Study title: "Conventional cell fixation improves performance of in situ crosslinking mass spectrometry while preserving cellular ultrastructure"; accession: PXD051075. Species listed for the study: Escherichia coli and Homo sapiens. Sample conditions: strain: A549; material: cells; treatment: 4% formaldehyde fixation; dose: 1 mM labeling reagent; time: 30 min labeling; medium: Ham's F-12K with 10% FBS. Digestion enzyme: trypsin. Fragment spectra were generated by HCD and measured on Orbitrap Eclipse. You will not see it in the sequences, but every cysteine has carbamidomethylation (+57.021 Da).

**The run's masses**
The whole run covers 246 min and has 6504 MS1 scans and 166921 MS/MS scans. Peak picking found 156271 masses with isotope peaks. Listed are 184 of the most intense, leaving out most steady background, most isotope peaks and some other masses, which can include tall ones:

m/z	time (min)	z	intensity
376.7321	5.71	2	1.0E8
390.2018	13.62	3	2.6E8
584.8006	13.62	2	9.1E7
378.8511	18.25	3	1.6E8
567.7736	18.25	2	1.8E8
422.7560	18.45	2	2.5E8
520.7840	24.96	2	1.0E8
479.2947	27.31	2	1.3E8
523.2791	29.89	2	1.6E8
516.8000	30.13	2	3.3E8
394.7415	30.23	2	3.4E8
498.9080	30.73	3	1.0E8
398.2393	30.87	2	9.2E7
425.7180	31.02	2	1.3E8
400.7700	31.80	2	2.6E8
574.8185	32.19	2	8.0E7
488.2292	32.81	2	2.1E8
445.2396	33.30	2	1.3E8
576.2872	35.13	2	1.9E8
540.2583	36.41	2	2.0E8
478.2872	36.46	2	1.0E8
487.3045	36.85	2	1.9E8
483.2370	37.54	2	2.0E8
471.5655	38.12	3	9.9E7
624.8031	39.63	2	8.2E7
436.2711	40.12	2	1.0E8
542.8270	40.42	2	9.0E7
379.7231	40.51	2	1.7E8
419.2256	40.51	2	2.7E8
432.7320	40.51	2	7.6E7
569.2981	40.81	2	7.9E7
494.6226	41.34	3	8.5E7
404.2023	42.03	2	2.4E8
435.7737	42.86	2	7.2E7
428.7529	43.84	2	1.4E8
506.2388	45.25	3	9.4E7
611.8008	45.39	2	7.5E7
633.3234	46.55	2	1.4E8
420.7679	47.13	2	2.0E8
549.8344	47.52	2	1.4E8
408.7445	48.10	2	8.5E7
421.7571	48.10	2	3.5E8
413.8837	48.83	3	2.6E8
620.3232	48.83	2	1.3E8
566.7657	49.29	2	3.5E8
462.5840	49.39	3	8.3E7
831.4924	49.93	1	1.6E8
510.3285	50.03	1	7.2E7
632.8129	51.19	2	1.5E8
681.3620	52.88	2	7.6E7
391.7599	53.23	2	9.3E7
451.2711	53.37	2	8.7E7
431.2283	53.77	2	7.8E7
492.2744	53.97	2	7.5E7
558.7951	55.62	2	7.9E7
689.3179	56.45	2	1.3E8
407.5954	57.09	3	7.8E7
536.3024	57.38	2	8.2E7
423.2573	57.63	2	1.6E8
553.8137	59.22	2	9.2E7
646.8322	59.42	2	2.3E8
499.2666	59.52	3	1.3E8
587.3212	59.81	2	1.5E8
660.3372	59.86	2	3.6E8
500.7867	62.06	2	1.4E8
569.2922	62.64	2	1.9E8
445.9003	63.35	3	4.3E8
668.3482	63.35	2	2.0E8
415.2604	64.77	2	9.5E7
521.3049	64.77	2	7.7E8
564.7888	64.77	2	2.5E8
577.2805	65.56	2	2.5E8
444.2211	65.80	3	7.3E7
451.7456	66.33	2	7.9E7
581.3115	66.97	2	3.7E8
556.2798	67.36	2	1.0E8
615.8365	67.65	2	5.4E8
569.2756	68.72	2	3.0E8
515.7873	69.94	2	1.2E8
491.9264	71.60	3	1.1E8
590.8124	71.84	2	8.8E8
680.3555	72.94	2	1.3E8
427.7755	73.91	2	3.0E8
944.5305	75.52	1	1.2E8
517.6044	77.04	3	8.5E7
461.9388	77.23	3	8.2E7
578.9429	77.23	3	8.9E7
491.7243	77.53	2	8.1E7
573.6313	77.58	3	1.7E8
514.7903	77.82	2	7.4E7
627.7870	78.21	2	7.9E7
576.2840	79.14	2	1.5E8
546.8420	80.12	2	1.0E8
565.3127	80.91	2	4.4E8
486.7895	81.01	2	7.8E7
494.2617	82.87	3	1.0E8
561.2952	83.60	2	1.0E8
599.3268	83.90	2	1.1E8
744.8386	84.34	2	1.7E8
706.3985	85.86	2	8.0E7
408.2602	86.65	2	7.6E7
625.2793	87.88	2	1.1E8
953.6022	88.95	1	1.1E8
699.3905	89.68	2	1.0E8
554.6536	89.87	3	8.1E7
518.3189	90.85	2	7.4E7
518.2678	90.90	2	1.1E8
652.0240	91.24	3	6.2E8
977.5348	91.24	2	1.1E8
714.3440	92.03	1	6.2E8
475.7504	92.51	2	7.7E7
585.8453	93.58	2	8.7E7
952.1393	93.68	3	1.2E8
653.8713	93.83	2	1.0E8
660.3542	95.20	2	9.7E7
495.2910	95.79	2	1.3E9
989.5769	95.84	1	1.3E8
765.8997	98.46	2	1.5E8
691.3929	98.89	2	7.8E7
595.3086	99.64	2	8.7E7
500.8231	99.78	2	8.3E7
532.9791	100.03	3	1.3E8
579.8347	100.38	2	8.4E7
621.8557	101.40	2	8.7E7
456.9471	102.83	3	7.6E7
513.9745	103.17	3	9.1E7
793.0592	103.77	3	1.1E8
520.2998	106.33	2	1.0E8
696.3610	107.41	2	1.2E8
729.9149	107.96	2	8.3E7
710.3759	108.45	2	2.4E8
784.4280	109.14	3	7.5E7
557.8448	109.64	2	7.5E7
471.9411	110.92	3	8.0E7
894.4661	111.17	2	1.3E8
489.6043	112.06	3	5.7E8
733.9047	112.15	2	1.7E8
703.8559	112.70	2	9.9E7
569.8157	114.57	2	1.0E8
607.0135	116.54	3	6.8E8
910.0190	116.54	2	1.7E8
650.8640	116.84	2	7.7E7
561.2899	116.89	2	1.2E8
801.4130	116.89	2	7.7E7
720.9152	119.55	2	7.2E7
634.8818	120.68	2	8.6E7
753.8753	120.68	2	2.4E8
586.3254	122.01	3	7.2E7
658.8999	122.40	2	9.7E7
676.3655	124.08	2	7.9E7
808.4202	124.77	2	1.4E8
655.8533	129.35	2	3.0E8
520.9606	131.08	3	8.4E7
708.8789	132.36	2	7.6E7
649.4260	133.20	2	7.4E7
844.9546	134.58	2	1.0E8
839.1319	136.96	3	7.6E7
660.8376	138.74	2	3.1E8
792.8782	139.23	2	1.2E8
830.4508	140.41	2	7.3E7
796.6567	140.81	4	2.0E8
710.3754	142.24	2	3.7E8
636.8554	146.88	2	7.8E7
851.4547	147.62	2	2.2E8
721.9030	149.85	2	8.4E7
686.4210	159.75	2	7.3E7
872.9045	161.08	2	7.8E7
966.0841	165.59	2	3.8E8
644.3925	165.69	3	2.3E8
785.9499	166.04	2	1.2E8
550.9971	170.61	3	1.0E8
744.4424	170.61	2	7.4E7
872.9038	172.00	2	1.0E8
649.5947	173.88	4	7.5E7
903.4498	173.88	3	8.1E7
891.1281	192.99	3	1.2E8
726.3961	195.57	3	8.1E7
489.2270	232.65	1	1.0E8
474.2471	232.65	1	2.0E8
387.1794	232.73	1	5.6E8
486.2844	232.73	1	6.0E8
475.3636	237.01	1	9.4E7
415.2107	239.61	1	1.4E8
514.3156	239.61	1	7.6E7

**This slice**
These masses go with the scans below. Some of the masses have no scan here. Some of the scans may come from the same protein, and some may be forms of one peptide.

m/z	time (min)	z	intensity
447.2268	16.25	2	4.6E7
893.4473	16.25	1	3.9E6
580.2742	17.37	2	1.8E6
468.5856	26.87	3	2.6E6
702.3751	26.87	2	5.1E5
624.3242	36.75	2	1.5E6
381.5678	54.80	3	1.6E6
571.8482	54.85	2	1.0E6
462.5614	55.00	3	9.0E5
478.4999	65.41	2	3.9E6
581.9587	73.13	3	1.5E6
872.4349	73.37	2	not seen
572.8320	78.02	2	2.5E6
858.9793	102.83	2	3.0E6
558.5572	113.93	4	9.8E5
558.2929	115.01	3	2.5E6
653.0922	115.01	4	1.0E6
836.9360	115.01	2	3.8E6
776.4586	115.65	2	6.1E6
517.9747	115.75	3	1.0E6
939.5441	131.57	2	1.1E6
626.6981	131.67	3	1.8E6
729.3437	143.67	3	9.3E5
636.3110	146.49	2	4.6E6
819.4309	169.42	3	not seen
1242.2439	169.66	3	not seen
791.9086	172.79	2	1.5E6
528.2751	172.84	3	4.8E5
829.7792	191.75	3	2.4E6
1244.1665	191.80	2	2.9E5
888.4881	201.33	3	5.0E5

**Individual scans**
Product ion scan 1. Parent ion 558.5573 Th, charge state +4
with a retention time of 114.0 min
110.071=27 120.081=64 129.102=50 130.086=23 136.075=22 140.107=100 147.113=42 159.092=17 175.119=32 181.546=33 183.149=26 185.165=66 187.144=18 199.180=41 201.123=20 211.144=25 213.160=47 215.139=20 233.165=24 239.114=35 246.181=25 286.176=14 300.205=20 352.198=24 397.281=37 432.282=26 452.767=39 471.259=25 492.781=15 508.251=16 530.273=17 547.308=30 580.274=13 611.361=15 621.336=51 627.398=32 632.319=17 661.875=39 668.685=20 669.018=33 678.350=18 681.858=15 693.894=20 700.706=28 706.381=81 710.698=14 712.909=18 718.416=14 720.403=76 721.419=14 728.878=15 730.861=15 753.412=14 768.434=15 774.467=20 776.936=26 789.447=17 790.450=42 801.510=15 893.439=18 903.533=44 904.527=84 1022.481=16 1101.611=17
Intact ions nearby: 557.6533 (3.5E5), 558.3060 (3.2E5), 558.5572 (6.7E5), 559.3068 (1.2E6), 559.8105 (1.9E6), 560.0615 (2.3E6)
Assignment: IIRPFFLK(prop)HESQMDSVVK via the M+1 peak
Est. probability: 90%
Ion assignments: 147.113 -> y1 | 246.181 -> y2 | 432.282 -> y4 | 547.308 -> y5 | 678.350 -> y6 | 893.439 -> y8 | 1022.481 -> y9 | 580.274 -> y10++ | 728.878 -> y12++ | 668.685 -> y16+++ | 706.381 -> y17+++ | 627.398 -> b5 | 774.467 -> b6 | 712.909 -> b11++ | 776.936 -> b12++ | 129.102 -> y1-H2O | 130.086 -> y1-NH3 | 199.180 -> a2 | 286.176 -> SVV internal | 110.071 -> imm H | 120.081 -> imm F | 669.018 -> y16+++ isotope

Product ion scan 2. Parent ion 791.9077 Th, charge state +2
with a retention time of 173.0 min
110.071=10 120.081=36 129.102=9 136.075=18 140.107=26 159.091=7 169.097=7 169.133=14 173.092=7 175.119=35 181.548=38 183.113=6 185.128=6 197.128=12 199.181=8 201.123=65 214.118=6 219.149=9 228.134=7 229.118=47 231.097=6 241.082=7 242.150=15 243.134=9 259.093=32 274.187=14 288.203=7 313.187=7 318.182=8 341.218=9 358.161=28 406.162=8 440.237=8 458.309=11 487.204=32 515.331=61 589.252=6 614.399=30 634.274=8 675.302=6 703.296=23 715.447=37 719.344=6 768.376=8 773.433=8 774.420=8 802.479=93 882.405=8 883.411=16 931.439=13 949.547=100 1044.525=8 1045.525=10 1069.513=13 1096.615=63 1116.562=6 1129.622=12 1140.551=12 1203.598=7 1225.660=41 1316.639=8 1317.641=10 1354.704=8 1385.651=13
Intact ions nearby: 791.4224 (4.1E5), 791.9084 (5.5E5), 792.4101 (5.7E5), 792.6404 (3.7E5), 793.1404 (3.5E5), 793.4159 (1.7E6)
Assignment: DLEEFFSTVGK(prop)VR
Est. probability: 90%
Ion assignments: 175.119 -> y1 | 274.187 -> y2 | 458.309 -> y3 | 515.331 -> y4 | 614.399 -> y5 | 715.447 -> y6 | 802.479 -> y7 | 949.547 -> y8 | 1096.615 -> y9 | 1225.660 -> y10 | 1354.704 -> y11 | 229.118 -> b2 | 358.161 -> b3 | 487.204 -> b4 | 634.274 -> b5 | 201.123 -> a2 | 231.097 -> EE-CO internal | 241.082 -> EE-H2O internal | 242.150 -> GK(prop) internal | 243.134 -> LE internal | 259.093 -> EE internal | 341.218 -> VGK(prop) internal | 406.162 -> EEF internal | 120.081 -> imm F

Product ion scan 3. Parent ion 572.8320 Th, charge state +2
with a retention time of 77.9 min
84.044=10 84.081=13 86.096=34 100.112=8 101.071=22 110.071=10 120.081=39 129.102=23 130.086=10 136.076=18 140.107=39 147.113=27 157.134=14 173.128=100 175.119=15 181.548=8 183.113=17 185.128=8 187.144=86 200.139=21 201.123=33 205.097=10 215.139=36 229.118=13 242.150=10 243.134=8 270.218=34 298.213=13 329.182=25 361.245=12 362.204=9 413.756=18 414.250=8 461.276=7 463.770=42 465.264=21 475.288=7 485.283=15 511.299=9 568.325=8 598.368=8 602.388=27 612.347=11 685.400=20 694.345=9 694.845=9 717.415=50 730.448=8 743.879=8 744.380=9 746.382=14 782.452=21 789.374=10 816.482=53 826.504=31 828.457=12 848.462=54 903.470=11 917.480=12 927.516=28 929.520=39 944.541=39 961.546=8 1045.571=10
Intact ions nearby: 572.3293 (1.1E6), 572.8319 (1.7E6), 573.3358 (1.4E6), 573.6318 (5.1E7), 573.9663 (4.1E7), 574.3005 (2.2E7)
Assignment: SIQVDGK(prop)TIK
Est. probability: 90%
Ion assignments: 147.113 -> y1 | 361.245 -> y3 | 602.388 -> y5 | 717.415 -> y6 | 816.482 -> y7 | 944.541 -> y8 | 201.123 -> b2 | 329.182 -> b3 | 129.102 -> y1-H2O | 130.086 -> y1-NH3 | 927.516 -> y8-NH3 | 463.770 -> y8-H2O++ | 183.113 -> b2-H2O | 173.128 -> a2 | 84.044 -> imm Q-NH3 | 84.081 -> imm K-NH3 | 86.096 -> imm L/I | 101.071 -> imm Q

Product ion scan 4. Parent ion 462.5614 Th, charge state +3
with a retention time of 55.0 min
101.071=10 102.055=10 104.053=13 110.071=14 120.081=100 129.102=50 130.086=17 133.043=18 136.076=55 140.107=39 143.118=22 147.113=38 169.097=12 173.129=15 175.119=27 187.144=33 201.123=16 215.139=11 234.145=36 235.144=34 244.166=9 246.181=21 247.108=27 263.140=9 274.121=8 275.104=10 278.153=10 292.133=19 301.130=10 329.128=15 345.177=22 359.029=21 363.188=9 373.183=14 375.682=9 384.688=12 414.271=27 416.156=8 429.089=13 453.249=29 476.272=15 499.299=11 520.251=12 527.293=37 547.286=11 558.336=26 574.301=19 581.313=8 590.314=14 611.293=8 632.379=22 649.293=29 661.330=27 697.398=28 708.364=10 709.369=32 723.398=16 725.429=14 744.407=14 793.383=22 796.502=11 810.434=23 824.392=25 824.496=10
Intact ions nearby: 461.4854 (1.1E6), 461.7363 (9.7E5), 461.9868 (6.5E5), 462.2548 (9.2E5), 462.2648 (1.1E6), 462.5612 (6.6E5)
Assignment: FTRN(deam)EFNLESK
Est. probability: 95%
Ion assignments: 147.113 -> y1 | 234.145 -> y2 | 363.188 -> y3 | 476.272 -> y4 | 590.314 -> y5 | 520.251 -> b4 | 649.293 -> b5 | 129.102 -> y1-H2O | 130.086 -> y1-NH3 | 345.177 -> y3-H2O | 611.293 -> y10-NH3++ | 373.183 -> TRN(deam) internal | 102.055 -> imm E | 120.081 -> imm F

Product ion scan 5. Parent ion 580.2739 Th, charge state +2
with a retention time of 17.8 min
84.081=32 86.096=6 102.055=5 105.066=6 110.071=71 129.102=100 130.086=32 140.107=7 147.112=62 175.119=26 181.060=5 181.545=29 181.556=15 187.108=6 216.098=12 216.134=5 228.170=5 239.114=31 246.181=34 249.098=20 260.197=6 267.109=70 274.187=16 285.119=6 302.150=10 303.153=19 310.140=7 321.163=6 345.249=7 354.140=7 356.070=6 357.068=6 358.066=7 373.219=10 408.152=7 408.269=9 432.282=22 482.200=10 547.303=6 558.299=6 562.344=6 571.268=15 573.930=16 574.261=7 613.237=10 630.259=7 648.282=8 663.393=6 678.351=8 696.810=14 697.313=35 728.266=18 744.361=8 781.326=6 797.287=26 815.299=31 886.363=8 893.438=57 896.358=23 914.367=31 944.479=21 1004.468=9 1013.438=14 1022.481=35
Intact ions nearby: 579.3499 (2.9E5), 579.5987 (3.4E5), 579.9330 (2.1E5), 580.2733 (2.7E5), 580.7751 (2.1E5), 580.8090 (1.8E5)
Assignment: HESQMDSVVK
Est. probability: 99%
Ion assignments: 147.112 -> y1 | 246.181 -> y2 | 345.249 -> y3 | 432.282 -> y4 | 547.303 -> y5 | 678.351 -> y6 | 893.438 -> y8 | 1022.481 -> y9 | 267.109 -> b2 | 354.140 -> b3 | 482.200 -> b4 | 613.237 -> b5 | 728.266 -> b6 | 815.299 -> b7 | 408.152 -> b7++ | 914.367 -> b8 | 1013.438 -> b9 | 129.102 -> y1-H2O | 130.086 -> y1-NH3 | 228.170 -> y2-H2O | 1004.468 -> y9-H2O | 249.098 -> b2-H2O | 797.287 -> b7-H2O | 896.358 -> b8-H2O | 239.114 -> a2 | 571.268 -> prec-H2O++ | 187.108 -> SV internal | 216.098 -> SQ internal | 84.081 -> imm K-NH3 | 102.055 -> imm E | 110.071 -> imm H

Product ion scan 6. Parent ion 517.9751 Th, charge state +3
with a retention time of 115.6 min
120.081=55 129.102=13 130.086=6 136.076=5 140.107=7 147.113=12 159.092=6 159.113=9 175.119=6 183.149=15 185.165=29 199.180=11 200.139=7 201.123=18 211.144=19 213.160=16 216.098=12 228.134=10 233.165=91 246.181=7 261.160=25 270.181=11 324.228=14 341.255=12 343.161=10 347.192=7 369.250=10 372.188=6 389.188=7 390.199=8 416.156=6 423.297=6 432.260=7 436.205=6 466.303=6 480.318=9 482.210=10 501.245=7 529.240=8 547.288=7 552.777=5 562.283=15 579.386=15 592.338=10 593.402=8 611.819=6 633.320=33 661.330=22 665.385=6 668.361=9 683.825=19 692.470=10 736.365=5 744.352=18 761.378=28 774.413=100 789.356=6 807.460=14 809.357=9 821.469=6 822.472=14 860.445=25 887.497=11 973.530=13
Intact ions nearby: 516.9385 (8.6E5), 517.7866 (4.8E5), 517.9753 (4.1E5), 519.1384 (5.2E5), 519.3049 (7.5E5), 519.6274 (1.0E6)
Assignment: VLGVPIIVQASQAEK
Est. probability: 99%
Ion assignments: 147.113 -> y1 | 347.192 -> y3 | 562.283 -> y5 | 633.320 -> y6 | 761.378 -> y7 | 860.445 -> y8 | 973.530 -> y9 | 592.338 -> y11++ | 213.160 -> b2 | 270.181 -> b3 | 369.250 -> b4 | 466.303 -> b5 | 579.386 -> b6 | 692.470 -> b7 | 129.102 -> y1-H2O | 130.086 -> y1-NH3 | 744.352 -> y7-NH3 | 372.188 -> y7-H2O++ | 185.165 -> a2 | 341.255 -> a4 | 324.228 -> PII internal | 423.297 -> VPII internal
Likely also present: FIINDWVK [z=2] - 246.181 -> y2 | 261.160 -> b2 | 432.260 -> y3 | 547.288 -> y4 | 661.330 -> y5 | 774.413 -> y6 | 887.497 -> y7

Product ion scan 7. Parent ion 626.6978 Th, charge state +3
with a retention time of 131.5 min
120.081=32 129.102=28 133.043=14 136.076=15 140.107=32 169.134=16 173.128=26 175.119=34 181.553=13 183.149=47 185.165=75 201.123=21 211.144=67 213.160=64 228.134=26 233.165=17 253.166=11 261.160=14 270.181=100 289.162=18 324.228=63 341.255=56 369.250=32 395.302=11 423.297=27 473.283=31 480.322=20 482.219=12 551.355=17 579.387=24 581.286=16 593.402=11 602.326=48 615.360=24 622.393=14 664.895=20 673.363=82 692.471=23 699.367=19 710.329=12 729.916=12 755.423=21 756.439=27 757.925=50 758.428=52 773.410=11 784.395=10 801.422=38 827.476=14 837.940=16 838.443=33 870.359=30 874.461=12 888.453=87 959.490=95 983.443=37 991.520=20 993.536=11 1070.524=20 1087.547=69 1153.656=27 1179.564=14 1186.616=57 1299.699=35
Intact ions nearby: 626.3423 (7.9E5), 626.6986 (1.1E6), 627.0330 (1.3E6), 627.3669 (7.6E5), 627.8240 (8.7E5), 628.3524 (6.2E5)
Relative to scan 6, the neutral mass is about 326.17 Da heavier. Shared peaks include that scan's b2, b3, b4, b6 and b7. Moved by the same mass: scan 6's y1 to 473.283 (y3 here), y3 to 673.363 (y5 here), y5 to 888.453 (y7 here), y6 to 959.490 (y8 here), y7 to 1087.547 (y9 here).
Assignment: VLGVPIIVQASQAEK(prop)NR
Est. probability: 90%
Ion assignments: 175.119 -> y1 | 289.162 -> y2 | 473.283 -> y3 | 602.326 -> y4 | 673.363 -> y5 | 801.422 -> y6 | 888.453 -> y7 | 959.490 -> y8 | 1087.547 -> y9 | 1186.616 -> y10 | 1299.699 -> y11 | 755.423 -> y13++ | 213.160 -> b2 | 270.181 -> b3 | 369.250 -> b4 | 579.387 -> b6 | 692.471 -> b7 | 784.395 -> y6-NH3 | 1070.524 -> y9-NH3 | 185.165 -> a2 | 341.255 -> a4 | 183.149 -> PI-CO internal | 211.144 -> PI internal | 228.134 -> VQ internal | 324.228 -> PII internal | 423.297 -> VPII internal | 551.355 -> PIIVQ internal | 622.393 -> PIIVQA internal

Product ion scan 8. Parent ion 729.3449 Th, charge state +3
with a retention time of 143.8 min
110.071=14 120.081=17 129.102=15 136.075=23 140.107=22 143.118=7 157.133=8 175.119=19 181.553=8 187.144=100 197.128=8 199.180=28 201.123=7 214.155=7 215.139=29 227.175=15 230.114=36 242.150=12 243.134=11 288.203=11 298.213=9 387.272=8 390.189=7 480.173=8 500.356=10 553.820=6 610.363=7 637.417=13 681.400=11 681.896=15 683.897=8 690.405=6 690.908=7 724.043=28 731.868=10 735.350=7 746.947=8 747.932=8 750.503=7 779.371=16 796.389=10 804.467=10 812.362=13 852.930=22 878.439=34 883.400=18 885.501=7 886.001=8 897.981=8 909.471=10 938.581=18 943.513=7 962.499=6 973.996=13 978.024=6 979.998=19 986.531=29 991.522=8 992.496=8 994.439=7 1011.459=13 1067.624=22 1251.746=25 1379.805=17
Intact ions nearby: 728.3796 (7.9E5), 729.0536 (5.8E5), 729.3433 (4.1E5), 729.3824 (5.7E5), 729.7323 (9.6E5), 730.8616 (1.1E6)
Assignment: FNEVSSQQAAIQAYEDMVR
Est. probability: 60%
Other possibilities: something unlisted, 40%
Ion assignments: 175.119 -> y1 | 812.362 -> y6 | 883.400 -> y7 | 1011.459 -> y8 | 994.439 -> y8-NH3 | 796.389 -> y14-H2O++ | 120.081 -> imm F | 136.075 -> imm Y

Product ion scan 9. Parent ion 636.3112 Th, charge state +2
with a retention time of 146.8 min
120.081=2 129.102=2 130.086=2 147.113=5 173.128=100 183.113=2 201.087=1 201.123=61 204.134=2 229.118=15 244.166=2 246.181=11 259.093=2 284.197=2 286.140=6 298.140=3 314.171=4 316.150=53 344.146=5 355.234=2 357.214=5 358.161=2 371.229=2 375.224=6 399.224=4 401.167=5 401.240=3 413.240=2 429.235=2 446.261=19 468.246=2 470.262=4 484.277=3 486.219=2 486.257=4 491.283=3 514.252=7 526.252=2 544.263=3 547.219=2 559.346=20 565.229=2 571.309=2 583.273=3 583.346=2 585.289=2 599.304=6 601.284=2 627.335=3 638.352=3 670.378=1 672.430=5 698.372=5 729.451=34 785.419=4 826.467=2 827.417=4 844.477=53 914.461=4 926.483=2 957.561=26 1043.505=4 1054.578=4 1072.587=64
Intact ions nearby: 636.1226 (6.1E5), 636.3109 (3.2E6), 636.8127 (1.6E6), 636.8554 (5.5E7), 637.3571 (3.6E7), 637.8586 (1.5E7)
Against scan 2, the neutral mass is about 311.19 Da lighter. The peaks in common include that scan's b2 and b3. Shifted by that mass: that scan's y3 to 147.113 (y1 here), y4 to 204.134 (y2 here), y7 to 491.283 (y5 here), y8 to 638.352 (y6 here), y9 to 785.419 (y7 here).
Assignment: DLEEFFSTVGK
Est. probability: 98%
Ion assignments: 147.113 -> y1 | 204.134 -> y2 | 491.283 -> y5 | 638.352 -> y6 | 785.419 -> y7 | 914.461 -> y8 | 1043.505 -> y9 | 229.118 -> b2 | 358.161 -> b3 | 129.102 -> y1-H2O | 130.086 -> y1-NH3 | 201.123 -> a2 | 120.081 -> imm F
Likely also present: SLDLDGIIAEVK [z=2] - 246.181 -> y2 | 316.150 -> b3 | 375.224 -> y3 | 429.235 -> b4 | 446.261 -> y4 | 544.263 -> b5 | 559.346 -> y5 | 601.284 -> b6 | 672.430 -> y6 | 729.451 -> y7 | 844.477 -> y8 | 957.561 -> y9 | 1072.587 -> y10

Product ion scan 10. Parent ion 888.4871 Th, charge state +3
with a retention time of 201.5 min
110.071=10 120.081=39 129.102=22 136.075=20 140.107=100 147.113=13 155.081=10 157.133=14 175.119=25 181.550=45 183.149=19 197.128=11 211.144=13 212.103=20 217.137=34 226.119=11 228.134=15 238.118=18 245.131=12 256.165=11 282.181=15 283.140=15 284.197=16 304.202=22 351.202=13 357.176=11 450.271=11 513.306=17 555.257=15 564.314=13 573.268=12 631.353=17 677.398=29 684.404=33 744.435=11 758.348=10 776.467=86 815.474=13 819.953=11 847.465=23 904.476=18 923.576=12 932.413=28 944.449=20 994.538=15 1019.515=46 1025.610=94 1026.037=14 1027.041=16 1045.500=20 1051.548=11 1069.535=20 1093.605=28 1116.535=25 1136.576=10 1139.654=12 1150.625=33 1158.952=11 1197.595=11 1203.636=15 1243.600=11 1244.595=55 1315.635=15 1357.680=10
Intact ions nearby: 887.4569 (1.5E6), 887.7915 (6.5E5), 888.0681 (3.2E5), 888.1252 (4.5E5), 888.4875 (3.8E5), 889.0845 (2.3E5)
Assignment: SK(prop)GIAYVEFVDVSSVPLAIGLTGQR via the M+1 peak
Est. probability: 40%
Other possibilities: something unlisted, 60%
Ion assignments: 175.119 -> y1 | 631.353 -> y6 | 744.435 -> y7 | 815.474 -> y8 | 1025.610 -> y10 | 513.306 -> b5 | 904.476 -> b8 | 1051.548 -> b9 | 1150.625 -> b10 | 282.181 -> PLA internal | 284.197 -> IGL internal | 120.081 -> imm F | 136.075 -> imm Y

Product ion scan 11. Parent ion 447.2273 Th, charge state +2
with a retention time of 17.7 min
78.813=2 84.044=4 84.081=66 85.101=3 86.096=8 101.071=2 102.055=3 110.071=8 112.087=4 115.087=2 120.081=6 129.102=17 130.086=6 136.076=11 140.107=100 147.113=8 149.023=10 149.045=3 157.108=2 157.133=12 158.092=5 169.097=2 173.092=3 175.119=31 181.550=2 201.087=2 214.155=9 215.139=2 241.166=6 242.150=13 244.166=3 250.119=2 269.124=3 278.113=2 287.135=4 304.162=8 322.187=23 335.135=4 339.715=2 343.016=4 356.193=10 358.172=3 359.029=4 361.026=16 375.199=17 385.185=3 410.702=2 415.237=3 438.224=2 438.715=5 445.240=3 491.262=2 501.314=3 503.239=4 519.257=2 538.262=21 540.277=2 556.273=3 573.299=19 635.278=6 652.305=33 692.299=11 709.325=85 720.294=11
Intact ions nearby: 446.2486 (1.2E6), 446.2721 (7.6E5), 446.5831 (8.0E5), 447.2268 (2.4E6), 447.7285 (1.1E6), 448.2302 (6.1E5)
Assignment: K(prop)GNYAER
Est. probability: 90%
Ion assignments: 175.119 -> y1 | 304.162 -> y2 | 375.199 -> y3 | 538.262 -> y4 | 652.305 -> y5 | 709.325 -> y6 | 242.150 -> b2 | 356.193 -> b3 | 519.257 -> b4 | 157.108 -> y1-H2O | 158.092 -> y1-NH3 | 287.135 -> y2-NH3 | 358.172 -> y3-NH3 | 635.278 -> y5-NH3 | 692.299 -> y6-NH3 | 157.133 -> a1 | 214.155 -> a2 | 491.262 -> a4 | 438.224 -> prec-H2O++ | 438.715 -> prec-NH3++ | 173.092 -> AE-CO internal | 201.087 -> AE internal | 250.119 -> NY-CO internal | 278.113 -> NY internal | 335.135 -> GNY internal | 84.044 -> imm E-H2O | 102.055 -> imm E | 112.087 -> imm R-NH3 | 136.076 -> imm Y

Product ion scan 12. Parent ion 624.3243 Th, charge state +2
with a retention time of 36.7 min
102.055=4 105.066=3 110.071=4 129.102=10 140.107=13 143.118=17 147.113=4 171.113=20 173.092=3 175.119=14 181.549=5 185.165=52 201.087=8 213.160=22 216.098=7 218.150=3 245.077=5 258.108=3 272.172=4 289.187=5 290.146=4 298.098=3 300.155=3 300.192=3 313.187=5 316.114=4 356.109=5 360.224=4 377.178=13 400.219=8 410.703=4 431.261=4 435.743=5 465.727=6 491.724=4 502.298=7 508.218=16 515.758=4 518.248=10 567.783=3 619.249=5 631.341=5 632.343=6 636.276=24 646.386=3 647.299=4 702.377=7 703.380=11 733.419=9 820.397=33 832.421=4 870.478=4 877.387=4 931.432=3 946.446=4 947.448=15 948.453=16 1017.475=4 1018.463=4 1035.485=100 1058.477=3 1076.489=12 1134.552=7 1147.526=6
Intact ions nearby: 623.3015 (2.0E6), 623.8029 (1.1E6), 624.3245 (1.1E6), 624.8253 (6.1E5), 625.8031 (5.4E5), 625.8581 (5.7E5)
Assignment: IVSQK(prop)QMSDR
Est. probability: 90%
Ion assignments: 175.119 -> y1 | 290.146 -> y2 | 377.178 -> y3 | 508.218 -> y4 | 636.276 -> y5 | 820.397 -> y6 | 410.703 -> y6++ | 948.453 -> y7 | 1035.485 -> y8 | 518.248 -> y8++ | 1134.552 -> y9 | 567.783 -> y9++ | 213.160 -> b2 | 300.192 -> b3 | 619.249 -> y5-NH3 | 931.432 -> y7-NH3 | 465.727 -> y7-H2O++ | 1017.475 -> y8-H2O | 1018.463 -> y8-NH3 | 185.165 -> a2 | 216.098 -> SQ internal | 313.187 -> QK(prop) internal | 400.219 -> SQK(prop) internal

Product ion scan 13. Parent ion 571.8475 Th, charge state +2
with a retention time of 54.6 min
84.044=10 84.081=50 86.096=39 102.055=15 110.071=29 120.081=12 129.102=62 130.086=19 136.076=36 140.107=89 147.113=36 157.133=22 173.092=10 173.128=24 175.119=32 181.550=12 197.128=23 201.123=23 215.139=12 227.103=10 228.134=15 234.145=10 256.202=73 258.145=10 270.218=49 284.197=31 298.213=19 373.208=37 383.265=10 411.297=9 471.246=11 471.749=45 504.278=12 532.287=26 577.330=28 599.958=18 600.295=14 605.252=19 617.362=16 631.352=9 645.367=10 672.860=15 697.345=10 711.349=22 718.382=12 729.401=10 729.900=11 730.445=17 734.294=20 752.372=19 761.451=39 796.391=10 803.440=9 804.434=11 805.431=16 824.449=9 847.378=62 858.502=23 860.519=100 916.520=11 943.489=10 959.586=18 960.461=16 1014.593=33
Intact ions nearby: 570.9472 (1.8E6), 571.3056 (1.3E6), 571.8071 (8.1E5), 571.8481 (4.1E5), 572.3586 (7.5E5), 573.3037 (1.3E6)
Assignment: KGVQLLLSER
Est. probability: 90%
Ion assignments: 175.119 -> y1 | 504.278 -> y4 | 617.362 -> y5 | 730.445 -> y6 | 858.502 -> y7 | 1014.593 -> y9 | 84.044 -> imm E-H2O | 84.081 -> imm K-NH3 | 86.096 -> imm L/I | 102.055 -> imm E

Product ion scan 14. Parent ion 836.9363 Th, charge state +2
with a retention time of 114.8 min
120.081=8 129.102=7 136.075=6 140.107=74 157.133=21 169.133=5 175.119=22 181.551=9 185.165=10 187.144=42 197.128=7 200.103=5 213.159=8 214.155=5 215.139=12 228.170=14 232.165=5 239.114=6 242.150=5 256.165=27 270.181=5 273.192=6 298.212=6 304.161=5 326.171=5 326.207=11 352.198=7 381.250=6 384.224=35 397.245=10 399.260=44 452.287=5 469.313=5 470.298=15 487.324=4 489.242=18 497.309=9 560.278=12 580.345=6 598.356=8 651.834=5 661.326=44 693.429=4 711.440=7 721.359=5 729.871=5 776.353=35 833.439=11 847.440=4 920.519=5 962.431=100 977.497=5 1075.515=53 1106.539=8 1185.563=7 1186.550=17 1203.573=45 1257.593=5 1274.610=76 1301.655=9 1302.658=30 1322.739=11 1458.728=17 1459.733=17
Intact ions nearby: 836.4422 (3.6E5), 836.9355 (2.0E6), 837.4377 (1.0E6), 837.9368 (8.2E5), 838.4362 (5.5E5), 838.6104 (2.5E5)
Assignment: TIK(prop)AQIWDTAGQER
Est. probability: 90%
Ion assignments: 175.119 -> y1 | 304.161 -> y2 | 489.242 -> y4 | 560.278 -> y5 | 661.326 -> y6 | 776.353 -> y7 | 962.431 -> y8 | 1075.515 -> y9 | 1203.573 -> y10 | 1274.610 -> y11 | 1458.728 -> y12 | 729.871 -> y12++ | 215.139 -> b2 | 399.260 -> b3 | 470.298 -> b4 | 598.356 -> b5 | 711.440 -> b6 | 1185.563 -> y10-H2O | 1186.550 -> y10-NH3 | 1257.593 -> y11-NH3 | 721.359 -> y12-NH3++ | 197.128 -> b2-H2O | 381.250 -> b3-H2O | 452.287 -> b4-H2O | 580.345 -> b5-H2O | 693.429 -> b6-H2O | 187.144 -> a2 | 200.103 -> AQ internal | 214.155 -> QI-CO internal | 228.170 -> K(prop)A-CO internal | 242.150 -> QI internal | 256.165 -> K(prop)A internal | 298.212 -> IK(prop) internal | 384.224 -> K(prop)AQ internal | 497.309 -> IK(prop)AQ internal | 1459.733 -> y12 isotope

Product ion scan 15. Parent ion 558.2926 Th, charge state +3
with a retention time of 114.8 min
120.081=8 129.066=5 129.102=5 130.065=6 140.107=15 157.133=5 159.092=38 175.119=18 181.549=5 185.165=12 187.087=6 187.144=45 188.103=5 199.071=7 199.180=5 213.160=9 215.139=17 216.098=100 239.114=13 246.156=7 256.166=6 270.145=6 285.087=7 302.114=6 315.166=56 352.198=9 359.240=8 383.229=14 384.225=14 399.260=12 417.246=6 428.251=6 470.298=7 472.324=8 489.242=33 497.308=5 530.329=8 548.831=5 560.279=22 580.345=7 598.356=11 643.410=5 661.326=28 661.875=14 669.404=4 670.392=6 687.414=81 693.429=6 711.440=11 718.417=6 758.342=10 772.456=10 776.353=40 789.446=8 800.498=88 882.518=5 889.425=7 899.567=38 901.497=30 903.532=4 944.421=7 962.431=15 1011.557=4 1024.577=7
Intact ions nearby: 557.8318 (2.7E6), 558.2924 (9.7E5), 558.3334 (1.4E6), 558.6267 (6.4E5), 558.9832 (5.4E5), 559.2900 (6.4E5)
The same neutral mass as scan 14, in a different charge state and at about the same time. The peaks in common include scan 14's b5, b6, y1, y4, y5, y6, y7 and y8.
Assignment: TIK(prop)AQIWDTAGQER
Est. probability: 90%
Ion assignments: 175.119 -> y1 | 489.242 -> y4 | 560.279 -> y5 | 661.326 -> y6 | 776.353 -> y7 | 962.431 -> y8 | 215.139 -> b2 | 399.260 -> b3 | 470.298 -> b4 | 598.356 -> b5 | 711.440 -> b6 | 758.342 -> y7-H2O | 944.421 -> y8-H2O | 580.345 -> b5-H2O | 693.429 -> b6-H2O | 187.144 -> a2 | 384.225 -> K(prop)AQ internal | 497.308 -> IK(prop)AQ internal | 159.092 -> imm W

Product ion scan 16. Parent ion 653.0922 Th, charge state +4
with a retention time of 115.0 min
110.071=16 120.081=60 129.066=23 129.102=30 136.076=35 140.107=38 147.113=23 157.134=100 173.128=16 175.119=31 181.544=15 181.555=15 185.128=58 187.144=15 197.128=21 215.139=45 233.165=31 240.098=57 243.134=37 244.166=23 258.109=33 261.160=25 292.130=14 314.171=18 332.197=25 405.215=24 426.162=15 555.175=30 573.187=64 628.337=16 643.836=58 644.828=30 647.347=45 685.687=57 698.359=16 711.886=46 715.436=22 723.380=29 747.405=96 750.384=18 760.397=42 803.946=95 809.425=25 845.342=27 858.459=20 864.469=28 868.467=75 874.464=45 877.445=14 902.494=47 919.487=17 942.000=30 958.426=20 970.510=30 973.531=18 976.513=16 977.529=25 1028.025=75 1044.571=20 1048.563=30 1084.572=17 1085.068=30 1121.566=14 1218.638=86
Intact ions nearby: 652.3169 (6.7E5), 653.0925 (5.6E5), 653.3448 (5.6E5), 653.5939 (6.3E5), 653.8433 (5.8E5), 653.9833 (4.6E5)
Assignment: ALEQLN(deam)GFELAGRPMK(prop)VGHVTER
Est. probability: 90%
Ion assignments: 175.119 -> y1 | 698.359 -> y6 | 711.886 -> y12++ | 747.405 -> y13++ | 803.946 -> y14++ | 868.467 -> y15++ | 942.000 -> y16++ | 628.337 -> y16+++ | 970.510 -> y17++ | 647.347 -> y17+++ | 1028.025 -> y18++ | 685.687 -> y18+++ | 1084.572 -> y19++ | 723.380 -> y19+++ | 185.128 -> b2 | 314.171 -> b3 | 157.134 -> a2 | 129.066 -> AG internal | 215.139 -> LE-CO internal | 240.098 -> EQ-H2O internal | 243.134 -> LE internal | 258.109 -> EQ internal | 110.071 -> imm H | 120.081 -> imm F | 1085.068 -> y19++ isotope

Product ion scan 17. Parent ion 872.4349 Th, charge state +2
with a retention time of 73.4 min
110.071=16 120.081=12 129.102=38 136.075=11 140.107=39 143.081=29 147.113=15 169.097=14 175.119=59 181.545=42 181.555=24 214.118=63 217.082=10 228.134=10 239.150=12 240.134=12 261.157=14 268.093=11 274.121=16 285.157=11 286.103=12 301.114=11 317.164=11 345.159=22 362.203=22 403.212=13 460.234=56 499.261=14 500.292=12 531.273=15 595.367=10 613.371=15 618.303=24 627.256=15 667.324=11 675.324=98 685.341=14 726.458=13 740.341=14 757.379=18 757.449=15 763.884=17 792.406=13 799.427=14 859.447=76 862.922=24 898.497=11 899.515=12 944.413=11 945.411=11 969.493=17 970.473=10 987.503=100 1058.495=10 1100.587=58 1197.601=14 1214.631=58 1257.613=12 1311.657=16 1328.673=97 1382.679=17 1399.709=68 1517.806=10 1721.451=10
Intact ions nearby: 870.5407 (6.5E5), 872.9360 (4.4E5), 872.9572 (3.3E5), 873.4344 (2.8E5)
Assignment: AAAMANNLQK(prop)GSAGPMR
Est. probability: 90%
Ion assignments: 175.119 -> y1 | 403.212 -> y3 | 460.234 -> y4 | 531.273 -> y5 | 618.303 -> y6 | 675.324 -> y7 | 859.447 -> y8 | 987.503 -> y9 | 1100.587 -> y10 | 1214.631 -> y11 | 1328.673 -> y12 | 1399.709 -> y13 | 143.081 -> b2 | 214.118 -> b3 | 345.159 -> b4 | 969.493 -> y9-H2O | 970.473 -> y9-NH3 | 1197.601 -> y11-NH3 | 1311.657 -> y12-NH3 | 1382.679 -> y13-NH3 | 627.256 -> b7-NH3 | 740.341 -> b8-NH3 | 317.164 -> a4 | 228.134 -> NL internal | 274.121 -> AAM internal

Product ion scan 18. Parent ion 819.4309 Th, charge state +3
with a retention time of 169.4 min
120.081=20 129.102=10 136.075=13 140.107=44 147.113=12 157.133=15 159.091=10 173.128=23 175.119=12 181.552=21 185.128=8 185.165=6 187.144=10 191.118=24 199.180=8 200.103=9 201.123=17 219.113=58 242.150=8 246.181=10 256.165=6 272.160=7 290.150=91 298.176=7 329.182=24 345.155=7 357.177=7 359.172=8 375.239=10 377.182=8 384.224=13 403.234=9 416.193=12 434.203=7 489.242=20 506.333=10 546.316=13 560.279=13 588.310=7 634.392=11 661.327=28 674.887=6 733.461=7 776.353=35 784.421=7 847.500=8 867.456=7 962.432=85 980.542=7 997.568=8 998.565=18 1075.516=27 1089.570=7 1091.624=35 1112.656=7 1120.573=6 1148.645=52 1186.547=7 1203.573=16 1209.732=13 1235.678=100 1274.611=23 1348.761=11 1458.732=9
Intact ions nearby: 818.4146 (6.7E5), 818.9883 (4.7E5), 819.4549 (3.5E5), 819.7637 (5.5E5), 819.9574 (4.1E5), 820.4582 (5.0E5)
Compared with scan 14, the neutral mass is about 783.41 Da heavier. Recurring here: scan 14's y5, y6, y7, y8, y9, y10, y11 and y12.
Assignment: SIQVDGK(prop)TIK(prop)AQIWDTAGQER
Est. probability: 90%
Ion assignments: 175.119 -> y1 | 489.242 -> y4 | 560.279 -> y5 | 661.327 -> y6 | 776.353 -> y7 | 962.432 -> y8 | 1075.516 -> y9 | 1203.573 -> y10 | 1274.611 -> y11 | 1458.732 -> y12 | 201.123 -> b2 | 329.182 -> b3 | 784.421 -> b7 | 1186.547 -> y10-NH3 | 867.456 -> b8-H2O | 980.542 -> b9-H2O | 173.128 -> a2 | 200.103 -> AQ internal | 242.150 -> IQ internal | 256.165 -> K(prop)A internal | 357.177 -> DGK(prop) internal | 384.224 -> K(prop)AQ internal | 159.091 -> imm W

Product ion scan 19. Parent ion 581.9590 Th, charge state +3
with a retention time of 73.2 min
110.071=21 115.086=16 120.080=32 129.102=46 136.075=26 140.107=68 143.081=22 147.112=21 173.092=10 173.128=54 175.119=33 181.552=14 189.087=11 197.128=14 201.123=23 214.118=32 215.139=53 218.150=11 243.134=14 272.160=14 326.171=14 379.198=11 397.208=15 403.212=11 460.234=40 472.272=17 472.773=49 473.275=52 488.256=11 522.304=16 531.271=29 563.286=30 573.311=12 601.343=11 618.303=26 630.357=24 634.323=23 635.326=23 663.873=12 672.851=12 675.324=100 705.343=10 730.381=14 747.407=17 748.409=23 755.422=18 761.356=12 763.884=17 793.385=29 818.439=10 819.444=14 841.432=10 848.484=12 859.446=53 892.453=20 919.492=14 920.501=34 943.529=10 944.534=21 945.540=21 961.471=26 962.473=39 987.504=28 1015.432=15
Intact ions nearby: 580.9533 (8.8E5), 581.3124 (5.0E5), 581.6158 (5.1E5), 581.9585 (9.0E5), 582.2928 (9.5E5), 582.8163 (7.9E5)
Same neutral mass as scan 17, at another charge and at about the same time. Shared peaks include that scan's y1, y3, y4, y5, y6, y7, y8 and y9.
Assignment: AAAMANNLQK(prop)GSAGPMR
Est. probability: 90%
Ion assignments: 175.119 -> y1 | 403.212 -> y3 | 460.234 -> y4 | 531.271 -> y5 | 618.303 -> y6 | 675.324 -> y7 | 859.446 -> y8 | 987.504 -> y9 | 143.081 -> b2 | 214.118 -> b3 | 841.432 -> y8-H2O | 115.086 -> a2

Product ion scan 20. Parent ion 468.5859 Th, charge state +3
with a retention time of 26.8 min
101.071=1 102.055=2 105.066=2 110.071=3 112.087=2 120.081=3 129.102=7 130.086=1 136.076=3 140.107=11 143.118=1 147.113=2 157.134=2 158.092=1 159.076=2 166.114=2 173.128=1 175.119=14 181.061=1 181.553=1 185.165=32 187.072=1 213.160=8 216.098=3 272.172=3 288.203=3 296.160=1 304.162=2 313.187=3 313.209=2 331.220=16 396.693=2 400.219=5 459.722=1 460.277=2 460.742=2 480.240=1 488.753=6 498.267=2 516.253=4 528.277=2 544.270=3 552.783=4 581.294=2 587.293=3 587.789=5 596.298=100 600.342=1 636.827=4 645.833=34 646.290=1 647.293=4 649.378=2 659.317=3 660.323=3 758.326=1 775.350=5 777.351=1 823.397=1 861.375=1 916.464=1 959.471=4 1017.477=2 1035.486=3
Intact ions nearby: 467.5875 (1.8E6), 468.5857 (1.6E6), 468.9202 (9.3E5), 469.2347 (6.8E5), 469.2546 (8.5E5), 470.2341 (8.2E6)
Against scan 12, this peptide measures about 156.10 Da heavier. The peaks in common include scan 12's b2 and y1. Moved by the same mass, divided by the ion's charge: that scan's y6++ to 488.753 (y7++ here), y8++ to 596.298 (y9++ here), y9++ to 645.833 (y10++ here).
Assignment: IVSQK(prop)QMSDRR
Est. probability: 90%
Ion assignments: 175.119 -> y1 | 331.220 -> y2 | 166.114 -> y2++ | 396.693 -> y6++ | 488.753 -> y7++ | 552.783 -> y8++ | 596.298 -> y9++ | 645.833 -> y10++ | 213.160 -> b2 | 158.092 -> y1-NH3 | 313.209 -> y2-H2O | 516.253 -> y4-NH3 | 647.293 -> y5-NH3 | 775.350 -> y6-NH3 | 959.471 -> y7-NH3 | 480.240 -> y7-NH3++ | 544.270 -> y8-NH3++ | 587.293 -> y9-H2O++ | 587.789 -> y9-NH3++ | 636.827 -> y10-H2O++ | 185.165 -> a2 | 216.098 -> SQ internal | 313.187 -> QK(prop) internal | 400.219 -> SQK(prop) internal | 528.277 -> SQK(prop)Q internal | 101.071 -> imm Q | 112.087 -> imm R-NH3

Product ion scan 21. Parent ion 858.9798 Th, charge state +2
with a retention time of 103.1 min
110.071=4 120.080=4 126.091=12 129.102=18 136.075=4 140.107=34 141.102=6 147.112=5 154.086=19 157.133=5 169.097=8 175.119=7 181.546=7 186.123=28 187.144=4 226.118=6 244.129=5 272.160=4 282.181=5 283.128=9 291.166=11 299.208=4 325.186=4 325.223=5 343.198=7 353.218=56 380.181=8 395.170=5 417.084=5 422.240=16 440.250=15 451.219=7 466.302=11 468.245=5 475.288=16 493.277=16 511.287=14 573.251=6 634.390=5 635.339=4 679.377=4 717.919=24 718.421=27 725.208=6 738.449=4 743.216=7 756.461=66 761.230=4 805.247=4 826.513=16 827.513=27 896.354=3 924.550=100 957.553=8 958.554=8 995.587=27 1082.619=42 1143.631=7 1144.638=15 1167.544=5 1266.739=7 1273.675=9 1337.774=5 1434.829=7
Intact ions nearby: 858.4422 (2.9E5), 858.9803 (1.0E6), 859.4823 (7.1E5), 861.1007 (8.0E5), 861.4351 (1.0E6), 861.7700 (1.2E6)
Assignment: unidentified

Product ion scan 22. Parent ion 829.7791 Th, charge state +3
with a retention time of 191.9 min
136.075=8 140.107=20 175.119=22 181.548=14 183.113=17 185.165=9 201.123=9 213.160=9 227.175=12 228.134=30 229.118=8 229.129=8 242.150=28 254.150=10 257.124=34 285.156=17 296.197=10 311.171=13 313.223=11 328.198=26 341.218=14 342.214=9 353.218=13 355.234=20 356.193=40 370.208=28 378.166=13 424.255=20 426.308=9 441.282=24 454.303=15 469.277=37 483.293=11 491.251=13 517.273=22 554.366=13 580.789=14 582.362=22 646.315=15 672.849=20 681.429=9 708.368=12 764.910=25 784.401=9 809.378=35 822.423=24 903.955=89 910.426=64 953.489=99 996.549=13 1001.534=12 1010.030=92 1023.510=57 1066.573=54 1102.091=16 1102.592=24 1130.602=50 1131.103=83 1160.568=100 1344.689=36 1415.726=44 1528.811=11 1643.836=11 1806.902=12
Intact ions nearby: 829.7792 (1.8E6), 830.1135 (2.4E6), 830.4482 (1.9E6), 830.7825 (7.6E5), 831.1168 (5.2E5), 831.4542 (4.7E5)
Assignment: GAVGALLVYDIAK(prop)HLTYENVER
Est. probability: 90%
Ion assignments: 175.119 -> y1 | 517.273 -> y4 | 646.315 -> y5 | 809.378 -> y6 | 910.426 -> y7 | 1023.510 -> y8 | 1160.568 -> y9 | 580.789 -> y9++ | 1344.689 -> y10 | 672.849 -> y10++ | 1415.726 -> y11 | 708.368 -> y11++ | 1528.811 -> y12 | 764.910 -> y12++ | 1643.836 -> y13 | 822.423 -> y13++ | 1806.902 -> y14 | 903.955 -> y14++ | 953.489 -> y15++ | 1010.030 -> y16++ | 1066.573 -> y17++ | 1102.091 -> y18++ | 1130.602 -> y19++ | 228.134 -> b3 | 285.156 -> b4 | 356.193 -> b5 | 469.277 -> b6 | 582.362 -> b7 | 681.429 -> b8 | 328.198 -> a5 | 441.282 -> a6 | 554.366 -> a7 | 185.165 -> LV-CO internal | 201.123 -> DI-CO internal | 213.160 -> LV internal | 227.175 -> LL internal | 229.118 -> DI internal | 242.150 -> GAL internal | 341.218 -> VGAL internal | 355.234 -> GALL internal | 378.166 -> VYD internal | 491.251 -> LVYD internal | 136.075 -> imm Y | 1102.592 -> y18++ isotope | 1131.103 -> y19++ isotope

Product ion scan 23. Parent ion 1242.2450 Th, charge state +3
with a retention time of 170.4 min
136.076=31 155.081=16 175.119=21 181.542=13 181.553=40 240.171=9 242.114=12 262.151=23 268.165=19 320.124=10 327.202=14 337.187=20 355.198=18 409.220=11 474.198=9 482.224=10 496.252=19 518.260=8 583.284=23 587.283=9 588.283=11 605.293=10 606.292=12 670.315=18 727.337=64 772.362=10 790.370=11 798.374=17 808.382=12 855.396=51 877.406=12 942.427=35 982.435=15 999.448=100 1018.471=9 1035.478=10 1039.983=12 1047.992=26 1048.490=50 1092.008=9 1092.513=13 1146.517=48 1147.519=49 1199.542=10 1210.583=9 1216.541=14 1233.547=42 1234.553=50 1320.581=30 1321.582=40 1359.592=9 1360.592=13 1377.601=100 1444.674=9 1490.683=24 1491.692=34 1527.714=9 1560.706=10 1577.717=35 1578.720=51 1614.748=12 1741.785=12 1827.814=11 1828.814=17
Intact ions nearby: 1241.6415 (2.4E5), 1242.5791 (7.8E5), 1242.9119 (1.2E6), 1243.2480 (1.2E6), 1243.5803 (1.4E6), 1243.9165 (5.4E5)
Assignment: QNSGSTLTFNPSSMAVSFTSGSCQKQPQDASPPPK(prop)
Est. probability: 10%
Other possibilities: PAEEQLDVGQSKDENIHTSHITQDEFQRNSDR via the M+1 peak, 10%; LNTNQNSLGPCRTGSNLAHSTPVDMPSRGQNEDR via the M+1 peak, 5%; something unlisted, 75%
Ion assignments, taking the likeliest candidate: 1741.785 -> y33++ | 1199.542 -> y34+++ | 1147.519 -> b11 | 1234.553 -> b12 | 1321.582 -> b13 | 999.448 -> y18-H2O++ | 1092.513 -> y20-H2O++ | 1216.541 -> b12-H2O

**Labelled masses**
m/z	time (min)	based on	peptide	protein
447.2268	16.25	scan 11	K(prop)GNYAER	H2AC18 (or a close relative)
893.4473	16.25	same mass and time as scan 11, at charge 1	K(prop)GNYAER	H2AC18 (or a close relative)
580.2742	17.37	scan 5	HESQMDSVVK	REEP5
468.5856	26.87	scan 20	IVSQK(prop)QMSDRR	RAB11A
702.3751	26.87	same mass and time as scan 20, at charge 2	IVSQK(prop)QMSDRR	RAB11A
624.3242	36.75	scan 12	IVSQK(prop)QMSDR	RAB11A
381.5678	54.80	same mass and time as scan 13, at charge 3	KGVQLLLSER	AIFM2
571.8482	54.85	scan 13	KGVQLLLSER	AIFM2
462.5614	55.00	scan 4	FTRN(deam)EFNLESK	RAB11A (or a close relative)
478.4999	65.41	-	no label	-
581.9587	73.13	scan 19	AAAMANNLQK(prop)GSAGPMR	RBM39
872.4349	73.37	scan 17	AAAMANNLQK(prop)GSAGPMR	RBM39
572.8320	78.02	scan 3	SIQVDGK(prop)TIK	RAB11A (or a close relative)
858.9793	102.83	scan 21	no label	-
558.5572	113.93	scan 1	IIRPFFLK(prop)HESQMDSVVK via the M+1 peak	REEP5
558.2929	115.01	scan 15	TIK(prop)AQIWDTAGQER	RAB11A (or a close relative)
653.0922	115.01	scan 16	ALEQLN(deam)GFELAGRPMK(prop)VGHVTER	RBM39
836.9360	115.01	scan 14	TIK(prop)AQIWDTAGQER	RAB11A (or a close relative)
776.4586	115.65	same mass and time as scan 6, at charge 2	VLGVPIIVQASQAEK	RBM39
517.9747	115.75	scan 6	VLGVPIIVQASQAEK	RBM39
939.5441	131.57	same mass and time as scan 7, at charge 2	VLGVPIIVQASQAEK(prop)NR	RBM39
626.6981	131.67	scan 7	VLGVPIIVQASQAEK(prop)NR	RBM39
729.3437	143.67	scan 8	FNEVSSQQAAIQAYEDMVR (uncertain)	AIFM2, if the peptide is right
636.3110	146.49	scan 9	DLEEFFSTVGK	RBM39
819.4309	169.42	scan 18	SIQVDGK(prop)TIK(prop)AQIWDTAGQER	RAB11A (or a close relative)
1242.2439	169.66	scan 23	QNSGSTLTFNPSSMAVSFTSGSCQKQPQDASPPPK(prop) (only a guess)	DNMBP, if the peptide is right
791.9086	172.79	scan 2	DLEEFFSTVGK(prop)VR	RBM39
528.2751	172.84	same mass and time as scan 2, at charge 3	DLEEFFSTVGK(prop)VR	RBM39
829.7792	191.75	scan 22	GAVGALLVYDIAK(prop)HLTYENVER	RAB11A (or a close relative)
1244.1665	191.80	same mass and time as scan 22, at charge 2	GAVGALLVYDIAK(prop)HLTYENVER	RAB11A (or a close relative)
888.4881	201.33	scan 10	SK(prop)GIAYVEFVDVSSVPLAIGLTGQR via the M+1 peak (only a guess)	RBM39, if the peptide is right

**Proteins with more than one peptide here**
- Scans 1 and 5: 2 peptides of Receptor expression-enhancing protein 5 (REEP5, Q00765). These scans cover residues 140-157 of its 189 residues.
- Scans 2, 6, 7, 9, 16, 17 and 19: 6 peptides of RNA-binding protein 39 (RBM39, Q14498). These scans cover residues 168-180, 218-251 and 307-329 of its 530 residues. Scan 10 may belong here too.
- Scans 3, 4, 12, 14, 15, 18, 20 and 22: 7 peptides of Ras-related protein Rab-11A (RAB11A, P62491). These scans cover residues 31-41, 52-72, 83-104 and 175-185 of its 216 residues. 5 of the peptides could also come from a close relative.